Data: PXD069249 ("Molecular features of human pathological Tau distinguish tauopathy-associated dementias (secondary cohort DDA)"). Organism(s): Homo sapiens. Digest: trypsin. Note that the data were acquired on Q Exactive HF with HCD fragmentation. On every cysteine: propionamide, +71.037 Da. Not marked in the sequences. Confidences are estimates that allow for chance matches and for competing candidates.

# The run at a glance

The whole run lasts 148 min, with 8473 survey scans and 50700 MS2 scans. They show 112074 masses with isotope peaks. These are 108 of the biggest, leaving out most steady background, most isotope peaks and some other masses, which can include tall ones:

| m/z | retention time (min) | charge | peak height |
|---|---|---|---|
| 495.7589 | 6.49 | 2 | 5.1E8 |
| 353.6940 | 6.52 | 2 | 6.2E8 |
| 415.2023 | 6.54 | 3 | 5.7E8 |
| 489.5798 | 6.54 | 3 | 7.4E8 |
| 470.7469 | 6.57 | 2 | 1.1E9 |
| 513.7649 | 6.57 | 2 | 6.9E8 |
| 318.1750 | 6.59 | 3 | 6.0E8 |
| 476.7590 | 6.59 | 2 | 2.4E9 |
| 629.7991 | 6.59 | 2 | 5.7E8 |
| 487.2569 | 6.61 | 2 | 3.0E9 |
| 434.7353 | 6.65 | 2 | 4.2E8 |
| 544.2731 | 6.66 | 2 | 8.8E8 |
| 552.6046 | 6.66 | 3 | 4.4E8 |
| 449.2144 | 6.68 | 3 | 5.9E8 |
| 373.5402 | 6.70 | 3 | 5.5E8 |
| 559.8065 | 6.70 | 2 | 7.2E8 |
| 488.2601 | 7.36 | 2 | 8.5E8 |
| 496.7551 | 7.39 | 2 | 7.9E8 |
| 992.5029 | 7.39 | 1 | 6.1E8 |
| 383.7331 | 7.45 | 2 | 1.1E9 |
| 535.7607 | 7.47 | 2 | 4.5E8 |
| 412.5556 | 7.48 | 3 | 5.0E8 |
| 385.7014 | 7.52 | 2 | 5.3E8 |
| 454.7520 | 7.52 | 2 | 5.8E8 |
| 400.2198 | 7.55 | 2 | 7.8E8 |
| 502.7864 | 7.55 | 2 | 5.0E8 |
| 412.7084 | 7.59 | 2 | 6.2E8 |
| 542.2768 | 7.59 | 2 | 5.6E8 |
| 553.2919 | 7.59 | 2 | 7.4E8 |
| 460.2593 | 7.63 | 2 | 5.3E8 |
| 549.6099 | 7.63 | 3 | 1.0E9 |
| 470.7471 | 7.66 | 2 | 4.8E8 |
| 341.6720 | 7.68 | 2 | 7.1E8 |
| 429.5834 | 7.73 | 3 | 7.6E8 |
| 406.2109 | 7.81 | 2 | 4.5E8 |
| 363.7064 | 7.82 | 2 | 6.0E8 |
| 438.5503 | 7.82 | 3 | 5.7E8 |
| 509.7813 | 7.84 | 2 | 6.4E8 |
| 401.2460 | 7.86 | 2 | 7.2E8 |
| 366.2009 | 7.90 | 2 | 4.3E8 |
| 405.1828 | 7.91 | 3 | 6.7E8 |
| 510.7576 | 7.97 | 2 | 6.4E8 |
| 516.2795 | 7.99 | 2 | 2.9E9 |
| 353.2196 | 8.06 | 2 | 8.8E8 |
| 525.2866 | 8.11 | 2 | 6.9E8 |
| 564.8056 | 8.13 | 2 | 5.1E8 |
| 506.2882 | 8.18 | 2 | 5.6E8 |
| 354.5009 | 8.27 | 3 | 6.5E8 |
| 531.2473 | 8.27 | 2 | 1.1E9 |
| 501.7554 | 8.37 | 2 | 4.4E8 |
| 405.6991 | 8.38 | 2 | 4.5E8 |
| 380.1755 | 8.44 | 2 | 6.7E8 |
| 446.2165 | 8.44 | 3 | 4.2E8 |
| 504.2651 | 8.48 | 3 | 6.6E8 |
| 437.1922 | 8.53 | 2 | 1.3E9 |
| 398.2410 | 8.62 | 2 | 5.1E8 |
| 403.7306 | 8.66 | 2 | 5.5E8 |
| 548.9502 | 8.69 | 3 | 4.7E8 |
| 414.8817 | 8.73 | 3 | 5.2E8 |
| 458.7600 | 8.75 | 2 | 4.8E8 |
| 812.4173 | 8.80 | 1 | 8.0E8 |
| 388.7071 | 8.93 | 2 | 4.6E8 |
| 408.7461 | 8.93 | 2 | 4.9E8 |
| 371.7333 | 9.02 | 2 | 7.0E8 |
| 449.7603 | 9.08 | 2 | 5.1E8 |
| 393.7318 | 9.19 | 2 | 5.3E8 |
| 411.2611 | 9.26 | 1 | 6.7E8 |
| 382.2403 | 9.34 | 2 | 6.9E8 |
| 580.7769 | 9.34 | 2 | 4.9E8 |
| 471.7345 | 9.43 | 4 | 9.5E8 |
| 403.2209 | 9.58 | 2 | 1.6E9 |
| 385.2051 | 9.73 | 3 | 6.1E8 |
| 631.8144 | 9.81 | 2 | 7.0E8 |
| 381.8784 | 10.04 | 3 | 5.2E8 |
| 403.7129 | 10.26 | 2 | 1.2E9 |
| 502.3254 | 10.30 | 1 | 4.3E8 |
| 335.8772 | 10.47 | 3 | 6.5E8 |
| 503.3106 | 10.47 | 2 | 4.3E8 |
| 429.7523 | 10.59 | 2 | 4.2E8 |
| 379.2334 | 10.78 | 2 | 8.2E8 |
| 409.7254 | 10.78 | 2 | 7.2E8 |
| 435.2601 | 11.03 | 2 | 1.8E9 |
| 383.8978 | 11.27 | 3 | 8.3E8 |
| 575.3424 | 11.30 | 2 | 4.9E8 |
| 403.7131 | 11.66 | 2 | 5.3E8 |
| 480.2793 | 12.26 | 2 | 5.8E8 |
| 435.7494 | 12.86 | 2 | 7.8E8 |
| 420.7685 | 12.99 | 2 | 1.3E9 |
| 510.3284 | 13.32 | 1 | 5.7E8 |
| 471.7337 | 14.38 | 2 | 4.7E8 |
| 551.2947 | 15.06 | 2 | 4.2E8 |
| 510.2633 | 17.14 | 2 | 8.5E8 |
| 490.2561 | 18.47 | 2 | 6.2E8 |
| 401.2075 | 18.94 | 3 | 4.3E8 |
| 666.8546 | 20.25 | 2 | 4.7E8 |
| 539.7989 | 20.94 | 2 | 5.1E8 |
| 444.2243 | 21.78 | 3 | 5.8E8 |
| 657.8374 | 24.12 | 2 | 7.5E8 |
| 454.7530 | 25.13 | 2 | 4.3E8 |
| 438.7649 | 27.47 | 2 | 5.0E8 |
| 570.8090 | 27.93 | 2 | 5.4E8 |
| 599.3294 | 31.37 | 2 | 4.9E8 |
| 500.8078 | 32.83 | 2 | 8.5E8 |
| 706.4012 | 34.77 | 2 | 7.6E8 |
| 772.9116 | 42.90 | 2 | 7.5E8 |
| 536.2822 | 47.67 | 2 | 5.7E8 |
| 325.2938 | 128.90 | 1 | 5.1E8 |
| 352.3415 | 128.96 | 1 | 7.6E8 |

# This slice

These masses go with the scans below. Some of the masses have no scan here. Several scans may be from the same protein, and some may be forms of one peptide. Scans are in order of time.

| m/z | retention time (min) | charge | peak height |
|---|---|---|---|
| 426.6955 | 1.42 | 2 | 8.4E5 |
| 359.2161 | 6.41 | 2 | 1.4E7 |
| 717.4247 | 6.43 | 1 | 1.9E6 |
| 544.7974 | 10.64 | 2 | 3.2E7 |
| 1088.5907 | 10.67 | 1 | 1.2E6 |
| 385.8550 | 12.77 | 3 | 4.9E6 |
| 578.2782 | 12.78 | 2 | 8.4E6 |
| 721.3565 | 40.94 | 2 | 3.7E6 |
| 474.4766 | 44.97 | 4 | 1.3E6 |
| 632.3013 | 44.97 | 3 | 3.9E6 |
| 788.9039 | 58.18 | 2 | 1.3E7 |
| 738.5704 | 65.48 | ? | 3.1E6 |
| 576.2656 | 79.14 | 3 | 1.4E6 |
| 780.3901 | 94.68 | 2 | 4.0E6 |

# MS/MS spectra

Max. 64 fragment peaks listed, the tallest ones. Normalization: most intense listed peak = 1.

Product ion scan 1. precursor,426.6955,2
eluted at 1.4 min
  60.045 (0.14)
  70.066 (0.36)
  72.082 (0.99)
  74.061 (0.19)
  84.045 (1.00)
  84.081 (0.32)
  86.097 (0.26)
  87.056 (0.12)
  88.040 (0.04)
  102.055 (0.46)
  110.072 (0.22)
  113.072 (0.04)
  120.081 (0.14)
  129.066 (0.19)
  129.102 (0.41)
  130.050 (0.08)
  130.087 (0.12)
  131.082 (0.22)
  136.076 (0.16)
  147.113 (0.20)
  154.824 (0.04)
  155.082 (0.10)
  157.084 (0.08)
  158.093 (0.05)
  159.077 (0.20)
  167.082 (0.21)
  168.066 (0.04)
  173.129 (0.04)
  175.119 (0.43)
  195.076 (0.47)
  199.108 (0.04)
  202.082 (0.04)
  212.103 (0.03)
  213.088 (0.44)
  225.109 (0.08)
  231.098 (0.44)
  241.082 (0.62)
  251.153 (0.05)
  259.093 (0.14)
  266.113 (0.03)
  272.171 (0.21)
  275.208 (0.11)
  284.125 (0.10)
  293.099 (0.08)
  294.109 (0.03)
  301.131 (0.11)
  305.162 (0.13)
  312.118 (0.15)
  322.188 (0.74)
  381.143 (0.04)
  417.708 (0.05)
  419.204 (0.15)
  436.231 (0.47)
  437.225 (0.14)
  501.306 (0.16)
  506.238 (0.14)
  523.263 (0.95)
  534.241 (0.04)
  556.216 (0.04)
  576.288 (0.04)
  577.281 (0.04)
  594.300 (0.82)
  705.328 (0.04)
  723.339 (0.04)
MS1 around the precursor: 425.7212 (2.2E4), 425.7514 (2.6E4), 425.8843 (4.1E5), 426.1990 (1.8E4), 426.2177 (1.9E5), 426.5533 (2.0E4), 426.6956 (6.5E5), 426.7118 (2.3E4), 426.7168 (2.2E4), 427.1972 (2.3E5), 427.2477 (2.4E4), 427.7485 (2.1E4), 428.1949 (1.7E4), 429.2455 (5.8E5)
Proposed peptide: EEASNFR
Conf.: near certain
Protein: Proteasome subunit alpha type-3 (PSMA3, P25788)
Identified fragments:
175.119: y(1)
322.188: y(2)
436.231: y(3)
523.263: y(4)
594.300: y(5)
723.339: y(6)
259.093: b(2)
158.093: y(1)-17
305.162: y(2)-17
419.204: y(3)-17
506.238: y(4)-17
576.288: y(5)-18
705.328: y(6)-18
241.082: b(2)-18
312.118: b(3)-18
102.055: a(1)
231.098: a(2)
131.082: internal-AS-28
159.077: internal-AS
202.082: internal-SN
60.045: immonium S
84.045: immonium E-18
87.056: immonium N
120.081: immonium F

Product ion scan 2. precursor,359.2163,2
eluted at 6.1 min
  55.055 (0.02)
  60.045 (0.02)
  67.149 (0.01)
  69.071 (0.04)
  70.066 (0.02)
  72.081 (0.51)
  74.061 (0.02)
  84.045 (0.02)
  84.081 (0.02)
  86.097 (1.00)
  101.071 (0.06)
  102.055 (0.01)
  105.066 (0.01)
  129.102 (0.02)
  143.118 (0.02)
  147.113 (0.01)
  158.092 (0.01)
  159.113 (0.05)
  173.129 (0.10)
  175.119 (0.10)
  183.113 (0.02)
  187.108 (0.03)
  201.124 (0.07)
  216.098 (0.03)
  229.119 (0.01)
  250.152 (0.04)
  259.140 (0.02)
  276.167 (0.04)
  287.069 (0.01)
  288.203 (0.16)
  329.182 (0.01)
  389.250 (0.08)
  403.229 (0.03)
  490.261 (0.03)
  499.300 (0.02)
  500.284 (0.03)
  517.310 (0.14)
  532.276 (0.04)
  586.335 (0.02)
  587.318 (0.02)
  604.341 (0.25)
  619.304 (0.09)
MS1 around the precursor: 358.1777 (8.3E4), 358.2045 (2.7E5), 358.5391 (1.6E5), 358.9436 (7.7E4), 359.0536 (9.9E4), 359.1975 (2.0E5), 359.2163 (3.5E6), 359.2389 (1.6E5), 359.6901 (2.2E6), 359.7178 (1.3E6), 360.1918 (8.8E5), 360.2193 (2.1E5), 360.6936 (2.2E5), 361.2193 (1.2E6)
Proposed peptide: LSGATIR
Conf.: near certain
Protein: Serine palmitoyltransferase 2 (SPTLC2, O15270) (or a close relative)
Identified fragments:
175.119: y(1)
288.203: y(2)
389.250: y(3)
517.310: y(5)
604.341: y(6)
201.124: b(2)
329.182: b(4)
158.092: y(1)-17
499.300: y(5)-18
500.284: y(5)-17
250.152: y(5)-18(2+)
586.335: y(6)-18
587.318: y(6)-17
183.113: b(2)-18
173.129: a(2)
216.098: internal-SGA
60.045: immonium S
74.061: immonium T
86.097: immonium L/I

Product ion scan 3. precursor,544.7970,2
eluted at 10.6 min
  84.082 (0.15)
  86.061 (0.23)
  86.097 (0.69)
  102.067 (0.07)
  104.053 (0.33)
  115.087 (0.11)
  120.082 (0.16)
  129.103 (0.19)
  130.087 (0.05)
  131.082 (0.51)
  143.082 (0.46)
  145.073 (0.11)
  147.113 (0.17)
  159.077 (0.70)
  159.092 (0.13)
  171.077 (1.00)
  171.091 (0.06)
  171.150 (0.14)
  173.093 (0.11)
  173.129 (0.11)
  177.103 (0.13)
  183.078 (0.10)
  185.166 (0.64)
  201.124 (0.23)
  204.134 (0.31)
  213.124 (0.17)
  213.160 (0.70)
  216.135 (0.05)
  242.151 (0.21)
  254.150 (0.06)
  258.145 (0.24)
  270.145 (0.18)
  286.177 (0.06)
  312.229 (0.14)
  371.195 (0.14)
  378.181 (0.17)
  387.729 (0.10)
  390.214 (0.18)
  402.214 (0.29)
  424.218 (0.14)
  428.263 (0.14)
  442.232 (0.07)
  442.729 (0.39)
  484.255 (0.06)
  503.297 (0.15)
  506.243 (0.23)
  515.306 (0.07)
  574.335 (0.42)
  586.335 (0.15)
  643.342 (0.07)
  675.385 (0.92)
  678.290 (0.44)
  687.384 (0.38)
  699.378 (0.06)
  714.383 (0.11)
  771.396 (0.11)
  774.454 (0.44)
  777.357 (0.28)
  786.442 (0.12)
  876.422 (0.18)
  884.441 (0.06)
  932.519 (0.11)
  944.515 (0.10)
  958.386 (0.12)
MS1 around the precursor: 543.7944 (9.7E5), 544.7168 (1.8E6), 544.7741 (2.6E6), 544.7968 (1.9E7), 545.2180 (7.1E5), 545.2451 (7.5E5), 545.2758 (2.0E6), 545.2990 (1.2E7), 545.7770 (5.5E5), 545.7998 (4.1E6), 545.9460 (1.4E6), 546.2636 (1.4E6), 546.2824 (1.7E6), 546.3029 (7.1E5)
Proposed peptide: LVVVGDGACGK
Conf.: very likely
Protein: Rho-related GTP-binding protein RhoB (RHOB, P62745)
Identified fragments:
147.113: y(1)
204.134: y(2)
378.181: y(3)
506.243: y(5)
678.290: y(7)
777.357: y(8)
876.422: y(9)
213.160: b(2)
312.229: b(3)
129.103: y(1)-18
130.087: y(1)-17
185.166: a(2)
371.195: internal-VVGD
84.082: immonium K-17
86.097: immonium L/I

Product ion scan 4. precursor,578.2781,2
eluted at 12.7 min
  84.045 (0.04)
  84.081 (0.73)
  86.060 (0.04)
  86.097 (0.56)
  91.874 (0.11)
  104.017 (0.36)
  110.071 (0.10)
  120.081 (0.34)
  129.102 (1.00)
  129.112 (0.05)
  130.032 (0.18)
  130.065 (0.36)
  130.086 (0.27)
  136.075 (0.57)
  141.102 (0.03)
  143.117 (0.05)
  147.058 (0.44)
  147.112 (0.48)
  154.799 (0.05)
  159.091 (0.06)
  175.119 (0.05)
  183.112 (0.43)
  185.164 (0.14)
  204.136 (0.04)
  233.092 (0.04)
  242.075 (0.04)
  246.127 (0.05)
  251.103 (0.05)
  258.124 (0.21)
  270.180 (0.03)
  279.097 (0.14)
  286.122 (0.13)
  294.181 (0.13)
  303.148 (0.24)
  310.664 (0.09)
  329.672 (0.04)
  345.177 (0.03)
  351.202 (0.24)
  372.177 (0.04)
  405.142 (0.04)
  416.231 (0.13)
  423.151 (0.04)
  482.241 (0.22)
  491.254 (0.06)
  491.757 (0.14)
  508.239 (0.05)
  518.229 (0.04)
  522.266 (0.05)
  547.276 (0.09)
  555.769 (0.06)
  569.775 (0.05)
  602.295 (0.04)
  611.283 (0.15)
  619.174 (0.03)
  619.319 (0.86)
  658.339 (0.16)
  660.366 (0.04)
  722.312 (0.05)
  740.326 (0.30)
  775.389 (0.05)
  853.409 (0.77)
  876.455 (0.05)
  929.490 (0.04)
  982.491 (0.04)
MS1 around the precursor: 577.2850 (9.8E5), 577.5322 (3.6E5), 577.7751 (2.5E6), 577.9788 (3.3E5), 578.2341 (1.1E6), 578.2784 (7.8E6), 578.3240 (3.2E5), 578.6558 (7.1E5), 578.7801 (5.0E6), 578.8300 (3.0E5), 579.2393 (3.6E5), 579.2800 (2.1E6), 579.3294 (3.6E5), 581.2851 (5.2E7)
Proposed peptide: CKLEEMGFK
Conf.: near certain
Protein: Septin-11 (SEPTIN11, Q9NVA2) (or a close relative)
Identified fragments:
147.112: y(1)
294.181: y(2)
351.202: y(3)
482.241: y(4)
611.283: y(5)
740.326: y(6)
853.409: y(7)
491.254: y(8)(2+)
303.148: b(2)
416.231: b(3)
129.102: y(1)-18
130.086: y(1)-17
722.312: y(6)-18
286.122: b(2)-17
147.058: a(1)
372.177: internal-LEE
84.045: immonium E-18
84.081: immonium K-17
86.097: immonium L/I
120.081: immonium F
Likely also present: YDSGIPPYSR, charge 2, m/z 577.78; its peaks: y(1) 175.119, b(2) 279.097, b(4) 423.151, y(4) 522.266, y(5) 619.319, y(8) 876.455

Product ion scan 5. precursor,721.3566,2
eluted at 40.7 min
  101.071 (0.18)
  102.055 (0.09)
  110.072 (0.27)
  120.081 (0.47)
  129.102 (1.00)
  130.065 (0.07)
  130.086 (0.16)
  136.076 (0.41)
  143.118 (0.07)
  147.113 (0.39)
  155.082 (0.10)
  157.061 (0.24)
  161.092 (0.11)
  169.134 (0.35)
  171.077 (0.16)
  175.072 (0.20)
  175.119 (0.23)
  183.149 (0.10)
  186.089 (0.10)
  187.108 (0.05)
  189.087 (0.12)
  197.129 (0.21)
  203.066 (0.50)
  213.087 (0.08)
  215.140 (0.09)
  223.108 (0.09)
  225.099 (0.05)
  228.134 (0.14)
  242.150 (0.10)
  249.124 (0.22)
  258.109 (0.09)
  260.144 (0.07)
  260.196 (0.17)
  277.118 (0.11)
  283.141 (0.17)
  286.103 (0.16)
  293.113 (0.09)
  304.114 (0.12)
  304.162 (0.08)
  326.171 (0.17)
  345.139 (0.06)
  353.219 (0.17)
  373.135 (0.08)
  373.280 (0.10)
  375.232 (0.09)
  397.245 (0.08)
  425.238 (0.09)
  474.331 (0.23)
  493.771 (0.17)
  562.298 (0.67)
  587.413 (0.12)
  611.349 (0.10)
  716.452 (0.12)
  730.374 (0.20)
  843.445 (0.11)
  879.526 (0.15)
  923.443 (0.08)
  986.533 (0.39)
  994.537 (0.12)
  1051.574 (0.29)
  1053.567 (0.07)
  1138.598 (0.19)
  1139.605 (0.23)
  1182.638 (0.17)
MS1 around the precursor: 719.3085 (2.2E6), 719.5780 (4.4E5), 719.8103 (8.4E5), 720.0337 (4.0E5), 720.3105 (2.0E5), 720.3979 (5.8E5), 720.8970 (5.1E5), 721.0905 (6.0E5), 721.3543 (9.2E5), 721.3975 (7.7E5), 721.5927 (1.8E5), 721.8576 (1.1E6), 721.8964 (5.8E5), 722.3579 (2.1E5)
Proposed peptide: SDTSGDYEITLLK
Conf.: near certain
Protein: Annexin A3 (ANXA3, P12429)
Identified fragments:
147.113: y(1)
260.196: y(2)
373.280: y(3)
474.331: y(4)
587.413: y(5)
716.452: y(6)
879.526: y(7)
994.537: y(8)
1051.574: y(9)
1138.598: y(10)
203.066: b(2)
304.114: b(3)
129.102: y(1)-18
130.086: y(1)-17
286.103: b(3)-18
373.135: b(4)-18
175.072: a(2)
102.055: immonium E
136.076: immonium Y
1139.605: y(10) 13C

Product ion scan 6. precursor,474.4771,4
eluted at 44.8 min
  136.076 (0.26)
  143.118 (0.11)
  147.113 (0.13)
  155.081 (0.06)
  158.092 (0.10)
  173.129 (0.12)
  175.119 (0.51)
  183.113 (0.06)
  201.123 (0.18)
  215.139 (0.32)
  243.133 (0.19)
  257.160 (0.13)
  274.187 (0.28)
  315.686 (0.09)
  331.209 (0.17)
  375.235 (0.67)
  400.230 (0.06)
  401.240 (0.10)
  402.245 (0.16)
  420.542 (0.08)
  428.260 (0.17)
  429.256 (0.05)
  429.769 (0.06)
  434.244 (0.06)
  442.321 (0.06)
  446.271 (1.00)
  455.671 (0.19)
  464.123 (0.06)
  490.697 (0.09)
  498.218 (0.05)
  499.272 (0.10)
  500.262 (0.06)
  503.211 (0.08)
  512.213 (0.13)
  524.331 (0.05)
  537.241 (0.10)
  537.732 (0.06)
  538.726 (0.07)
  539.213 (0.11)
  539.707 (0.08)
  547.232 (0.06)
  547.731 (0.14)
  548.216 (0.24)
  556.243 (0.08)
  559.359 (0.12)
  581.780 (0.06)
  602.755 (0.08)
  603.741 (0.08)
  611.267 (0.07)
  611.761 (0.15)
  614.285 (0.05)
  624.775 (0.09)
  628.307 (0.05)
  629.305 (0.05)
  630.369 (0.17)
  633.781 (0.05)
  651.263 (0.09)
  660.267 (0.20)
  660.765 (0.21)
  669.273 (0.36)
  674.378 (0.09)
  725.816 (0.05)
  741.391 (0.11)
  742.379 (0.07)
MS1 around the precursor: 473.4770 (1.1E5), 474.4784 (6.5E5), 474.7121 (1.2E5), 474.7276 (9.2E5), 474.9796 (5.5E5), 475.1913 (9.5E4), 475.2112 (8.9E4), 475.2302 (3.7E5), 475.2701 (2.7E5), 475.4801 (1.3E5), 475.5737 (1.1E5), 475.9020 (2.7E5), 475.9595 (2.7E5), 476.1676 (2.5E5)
Proposed peptide: LEVERDNLAQDLATVR and an iron(III) ion in place of three protons (+52.911 Da), position not fixed by the fragments
Conf.: very likely
Protein: Glial fibrillary acidic protein (GFAP, P14136)
Identified fragments:
175.119: y(1)
274.187: y(2)
375.235: y(3)
446.271: y(4)
559.359: y(5)
674.378: y(6)
243.133: b(2)
547.232: b(9)(2+)
611.267: b(10)(2+)
158.092: y(1)-17
257.160: y(2)-17
428.260: y(4)-18
602.755: b(10)-17(2+)
660.267: b(11)-17(2+)
215.139: a(2)
173.129: internal-TV-28
183.113: internal-TV-18
201.123: internal-TV
660.765: b(11)-17(2+) 13C

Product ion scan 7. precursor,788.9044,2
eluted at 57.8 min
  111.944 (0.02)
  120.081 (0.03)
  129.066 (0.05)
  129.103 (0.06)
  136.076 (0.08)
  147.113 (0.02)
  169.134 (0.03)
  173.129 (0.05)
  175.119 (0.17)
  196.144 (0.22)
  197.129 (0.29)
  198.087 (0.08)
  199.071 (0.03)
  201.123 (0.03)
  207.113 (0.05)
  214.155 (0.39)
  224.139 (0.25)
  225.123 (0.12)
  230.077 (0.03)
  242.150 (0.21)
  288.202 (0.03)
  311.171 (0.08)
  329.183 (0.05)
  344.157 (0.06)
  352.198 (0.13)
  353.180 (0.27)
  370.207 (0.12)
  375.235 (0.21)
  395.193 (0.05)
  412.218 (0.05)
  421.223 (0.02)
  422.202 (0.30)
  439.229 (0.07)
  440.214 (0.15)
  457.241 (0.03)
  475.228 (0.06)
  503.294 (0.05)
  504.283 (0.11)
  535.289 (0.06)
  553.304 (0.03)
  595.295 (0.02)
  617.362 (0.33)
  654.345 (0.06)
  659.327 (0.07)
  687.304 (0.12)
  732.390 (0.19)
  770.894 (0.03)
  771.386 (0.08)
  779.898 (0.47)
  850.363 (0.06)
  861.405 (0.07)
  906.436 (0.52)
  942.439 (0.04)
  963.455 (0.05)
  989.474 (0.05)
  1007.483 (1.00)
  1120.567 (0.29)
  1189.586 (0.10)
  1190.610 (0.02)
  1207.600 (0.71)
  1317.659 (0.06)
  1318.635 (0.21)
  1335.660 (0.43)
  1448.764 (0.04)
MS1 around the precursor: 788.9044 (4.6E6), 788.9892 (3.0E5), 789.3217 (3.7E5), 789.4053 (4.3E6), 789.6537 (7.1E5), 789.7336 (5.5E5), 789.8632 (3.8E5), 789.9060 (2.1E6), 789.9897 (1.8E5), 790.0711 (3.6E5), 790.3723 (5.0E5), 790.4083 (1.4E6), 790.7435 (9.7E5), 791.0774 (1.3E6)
Proposed peptide: QLQSLTCDLESLR
Conf.: near certain
Protein: Glial fibrillary acidic protein (GFAP, P14136)
Identified fragments:
175.119: y(1)
288.202: y(2)
375.235: y(3)
504.283: y(4)
617.362: y(5)
732.390: y(6)
906.436: y(7)
1007.483: y(8)
1120.567: y(9)
1207.600: y(10)
1335.660: y(11)
242.150: b(2)
370.207: b(3)
457.241: b(4)
989.474: y(8)-18
1189.586: y(10)-18
595.295: y(10)-18(2+)
1317.659: y(11)-18
1318.635: y(11)-17
659.327: y(11)-18(2+)
224.139: b(2)-18
225.123: b(2)-17
352.198: b(3)-18
353.180: b(3)-17
439.229: b(4)-18
440.214: b(4)-17
553.304: b(5)-17
654.345: b(6)-17
942.439: b(8)-18
214.155: a(2)
779.898: prec-18(2+)
173.129: internal-SL-28
201.123: internal-SL
311.171: internal-LQS-18
329.183: internal-LQS

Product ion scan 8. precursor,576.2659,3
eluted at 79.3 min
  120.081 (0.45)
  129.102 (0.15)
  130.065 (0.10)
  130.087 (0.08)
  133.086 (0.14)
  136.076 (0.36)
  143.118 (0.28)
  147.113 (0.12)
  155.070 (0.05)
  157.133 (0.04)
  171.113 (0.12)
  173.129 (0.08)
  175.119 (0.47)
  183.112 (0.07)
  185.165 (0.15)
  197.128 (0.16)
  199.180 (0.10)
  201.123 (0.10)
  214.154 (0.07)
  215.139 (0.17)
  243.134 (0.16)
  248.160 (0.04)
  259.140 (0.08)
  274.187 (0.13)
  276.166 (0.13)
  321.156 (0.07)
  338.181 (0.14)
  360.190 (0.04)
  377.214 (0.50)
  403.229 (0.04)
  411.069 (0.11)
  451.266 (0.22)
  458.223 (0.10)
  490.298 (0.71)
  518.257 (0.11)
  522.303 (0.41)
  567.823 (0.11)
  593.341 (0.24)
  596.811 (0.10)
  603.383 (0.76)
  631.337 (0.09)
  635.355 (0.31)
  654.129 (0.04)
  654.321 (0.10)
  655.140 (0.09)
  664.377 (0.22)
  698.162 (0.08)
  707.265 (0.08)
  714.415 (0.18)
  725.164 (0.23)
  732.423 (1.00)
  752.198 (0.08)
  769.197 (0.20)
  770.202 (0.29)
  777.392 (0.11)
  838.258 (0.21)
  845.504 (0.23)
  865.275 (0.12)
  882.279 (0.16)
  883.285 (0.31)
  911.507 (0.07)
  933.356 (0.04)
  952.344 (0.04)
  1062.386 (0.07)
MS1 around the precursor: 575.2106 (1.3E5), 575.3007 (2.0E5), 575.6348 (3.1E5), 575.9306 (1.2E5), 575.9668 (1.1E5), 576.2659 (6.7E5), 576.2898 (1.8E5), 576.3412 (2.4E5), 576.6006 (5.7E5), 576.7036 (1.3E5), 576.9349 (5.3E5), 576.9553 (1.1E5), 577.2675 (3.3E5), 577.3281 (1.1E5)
Proposed peptide: GAGTNEDALIEILTTR + an iron(III) ion in place of three protons (+52.911 Da) (site open)
Conf.: very likely
Protein: Annexin A3 (ANXA3, P12429)
Identified fragments:
175.119: y(1)
276.166: y(2)
377.214: y(3)
490.298: y(4)
603.383: y(5)
732.423: y(6)
845.504: y(7)
698.162: b(7)
769.197: b(8)
882.279: b(9)
259.140: y(2)-17
360.190: y(3)-17
714.415: y(6)-18

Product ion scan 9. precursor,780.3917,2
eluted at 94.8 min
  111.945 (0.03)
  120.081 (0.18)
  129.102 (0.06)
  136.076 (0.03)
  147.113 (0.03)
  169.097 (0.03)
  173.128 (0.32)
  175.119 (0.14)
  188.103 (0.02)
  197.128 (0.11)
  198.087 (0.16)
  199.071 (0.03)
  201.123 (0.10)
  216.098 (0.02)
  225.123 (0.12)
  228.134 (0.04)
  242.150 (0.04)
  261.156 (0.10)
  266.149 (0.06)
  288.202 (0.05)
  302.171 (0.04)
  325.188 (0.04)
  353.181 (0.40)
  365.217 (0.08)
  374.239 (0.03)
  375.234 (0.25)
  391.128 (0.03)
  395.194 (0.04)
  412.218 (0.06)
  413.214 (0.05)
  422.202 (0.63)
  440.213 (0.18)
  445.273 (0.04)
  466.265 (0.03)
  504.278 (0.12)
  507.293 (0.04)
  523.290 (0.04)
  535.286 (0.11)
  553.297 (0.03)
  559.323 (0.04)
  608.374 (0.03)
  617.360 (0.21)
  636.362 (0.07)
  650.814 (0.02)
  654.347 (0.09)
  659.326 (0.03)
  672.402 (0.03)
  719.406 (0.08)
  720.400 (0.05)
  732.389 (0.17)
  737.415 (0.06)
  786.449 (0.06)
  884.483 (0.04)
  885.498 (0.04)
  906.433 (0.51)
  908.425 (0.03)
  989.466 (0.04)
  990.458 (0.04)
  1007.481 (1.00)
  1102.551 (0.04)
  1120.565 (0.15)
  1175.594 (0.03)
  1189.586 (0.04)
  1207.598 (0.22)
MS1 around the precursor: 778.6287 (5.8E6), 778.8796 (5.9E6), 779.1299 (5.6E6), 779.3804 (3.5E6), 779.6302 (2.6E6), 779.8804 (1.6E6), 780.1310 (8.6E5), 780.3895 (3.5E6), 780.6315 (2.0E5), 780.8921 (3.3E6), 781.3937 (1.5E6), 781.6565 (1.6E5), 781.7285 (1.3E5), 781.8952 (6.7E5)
Relative to scan 7, the neutral mass is about 17.03 Da lighter. The peaks in common include that scan's y(3), y(4), y(5), y(6), y(7), y(8), y(9) and y(10). Moved by the same mass: scan 7's b(2) to 225.123, b(3) to 353.181, b(4) to 440.213.
Proposed peptide: [-17.0265]-QLQSLTCDLESLR
Conf.: near certain
Protein: Glial fibrillary acidic protein (GFAP, P14136)
Identified fragments:
175.119: y(1)
288.202: y(2)
375.234: y(3)
504.278: y(4)
617.360: y(5)
732.389: y(6)
906.433: y(7)
1007.481: y(8)
1120.565: y(9)
1207.598: y(10)
225.123: b(2)
353.181: b(3)
440.213: b(4)
553.297: b(5)
654.347: b(6)
989.466: y(8)-18
990.458: y(8)-17
1102.551: y(9)-18
1189.586: y(10)-18
659.326: y(11)-18(2+)
422.202: b(4)-18
535.286: b(5)-18
197.128: a(2)
325.188: a(3)
412.218: a(4)
173.128: internal-SL-28
188.103: internal-QS-28
198.087: internal-QS-18
201.123: internal-SL
216.098: internal-QS
242.150: internal-LQ
302.171: internal-SLT
391.128: internal-TCD

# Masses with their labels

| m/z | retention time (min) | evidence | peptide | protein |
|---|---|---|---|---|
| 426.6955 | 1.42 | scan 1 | EEASNFR | PSMA3 |
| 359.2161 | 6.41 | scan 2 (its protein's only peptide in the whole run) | LSGATIR | SPTLC2 (or a close relative) (rests on one peptide) |
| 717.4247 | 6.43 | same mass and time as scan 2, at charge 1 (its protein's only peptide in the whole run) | LSGATIR | SPTLC2 (or a close relative) (rests on one peptide) |
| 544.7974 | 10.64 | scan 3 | LVVVGDGACGK | RHOB |
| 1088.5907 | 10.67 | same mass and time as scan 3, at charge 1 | LVVVGDGACGK | RHOB |
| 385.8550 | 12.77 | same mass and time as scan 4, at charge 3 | CKLEEMGFK | SEPTIN11 (or a close relative) |
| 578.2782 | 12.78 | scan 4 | CKLEEMGFK | SEPTIN11 (or a close relative) |
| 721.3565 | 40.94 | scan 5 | SDTSGDYEITLLK | ANXA3 |
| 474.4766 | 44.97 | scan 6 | LEVERDNLAQDLATVR with an iron(III) ion in place of three protons (+52.911 Da) (unlocalised) | GFAP |
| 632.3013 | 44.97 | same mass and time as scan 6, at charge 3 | LEVERDNLAQDLATVR with an iron(III) ion in place of three protons (+52.911 Da) (unlocalised) | GFAP |
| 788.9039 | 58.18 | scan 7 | QLQSLTCDLESLR | GFAP |
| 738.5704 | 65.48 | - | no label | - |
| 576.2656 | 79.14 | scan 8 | GAGTNEDALIEILTTR with an iron(III) ion in place of three protons (+52.911 Da) (unlocalised) | ANXA3 |
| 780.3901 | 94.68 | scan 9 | [-17.0265]-QLQSLTCDLESLR | GFAP |

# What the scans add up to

- Scans 5 and 8: 2 peptides of Annexin A3 (ANXA3, P12429). These scans cover residues 105-120 and 305-317 of its 323 residues.
- Scans 6, 7 and 9: 2 peptides of Glial fibrillary acidic protein (GFAP, P14136). These scans cover residues 137-152 and 288-300 of its 432 residues.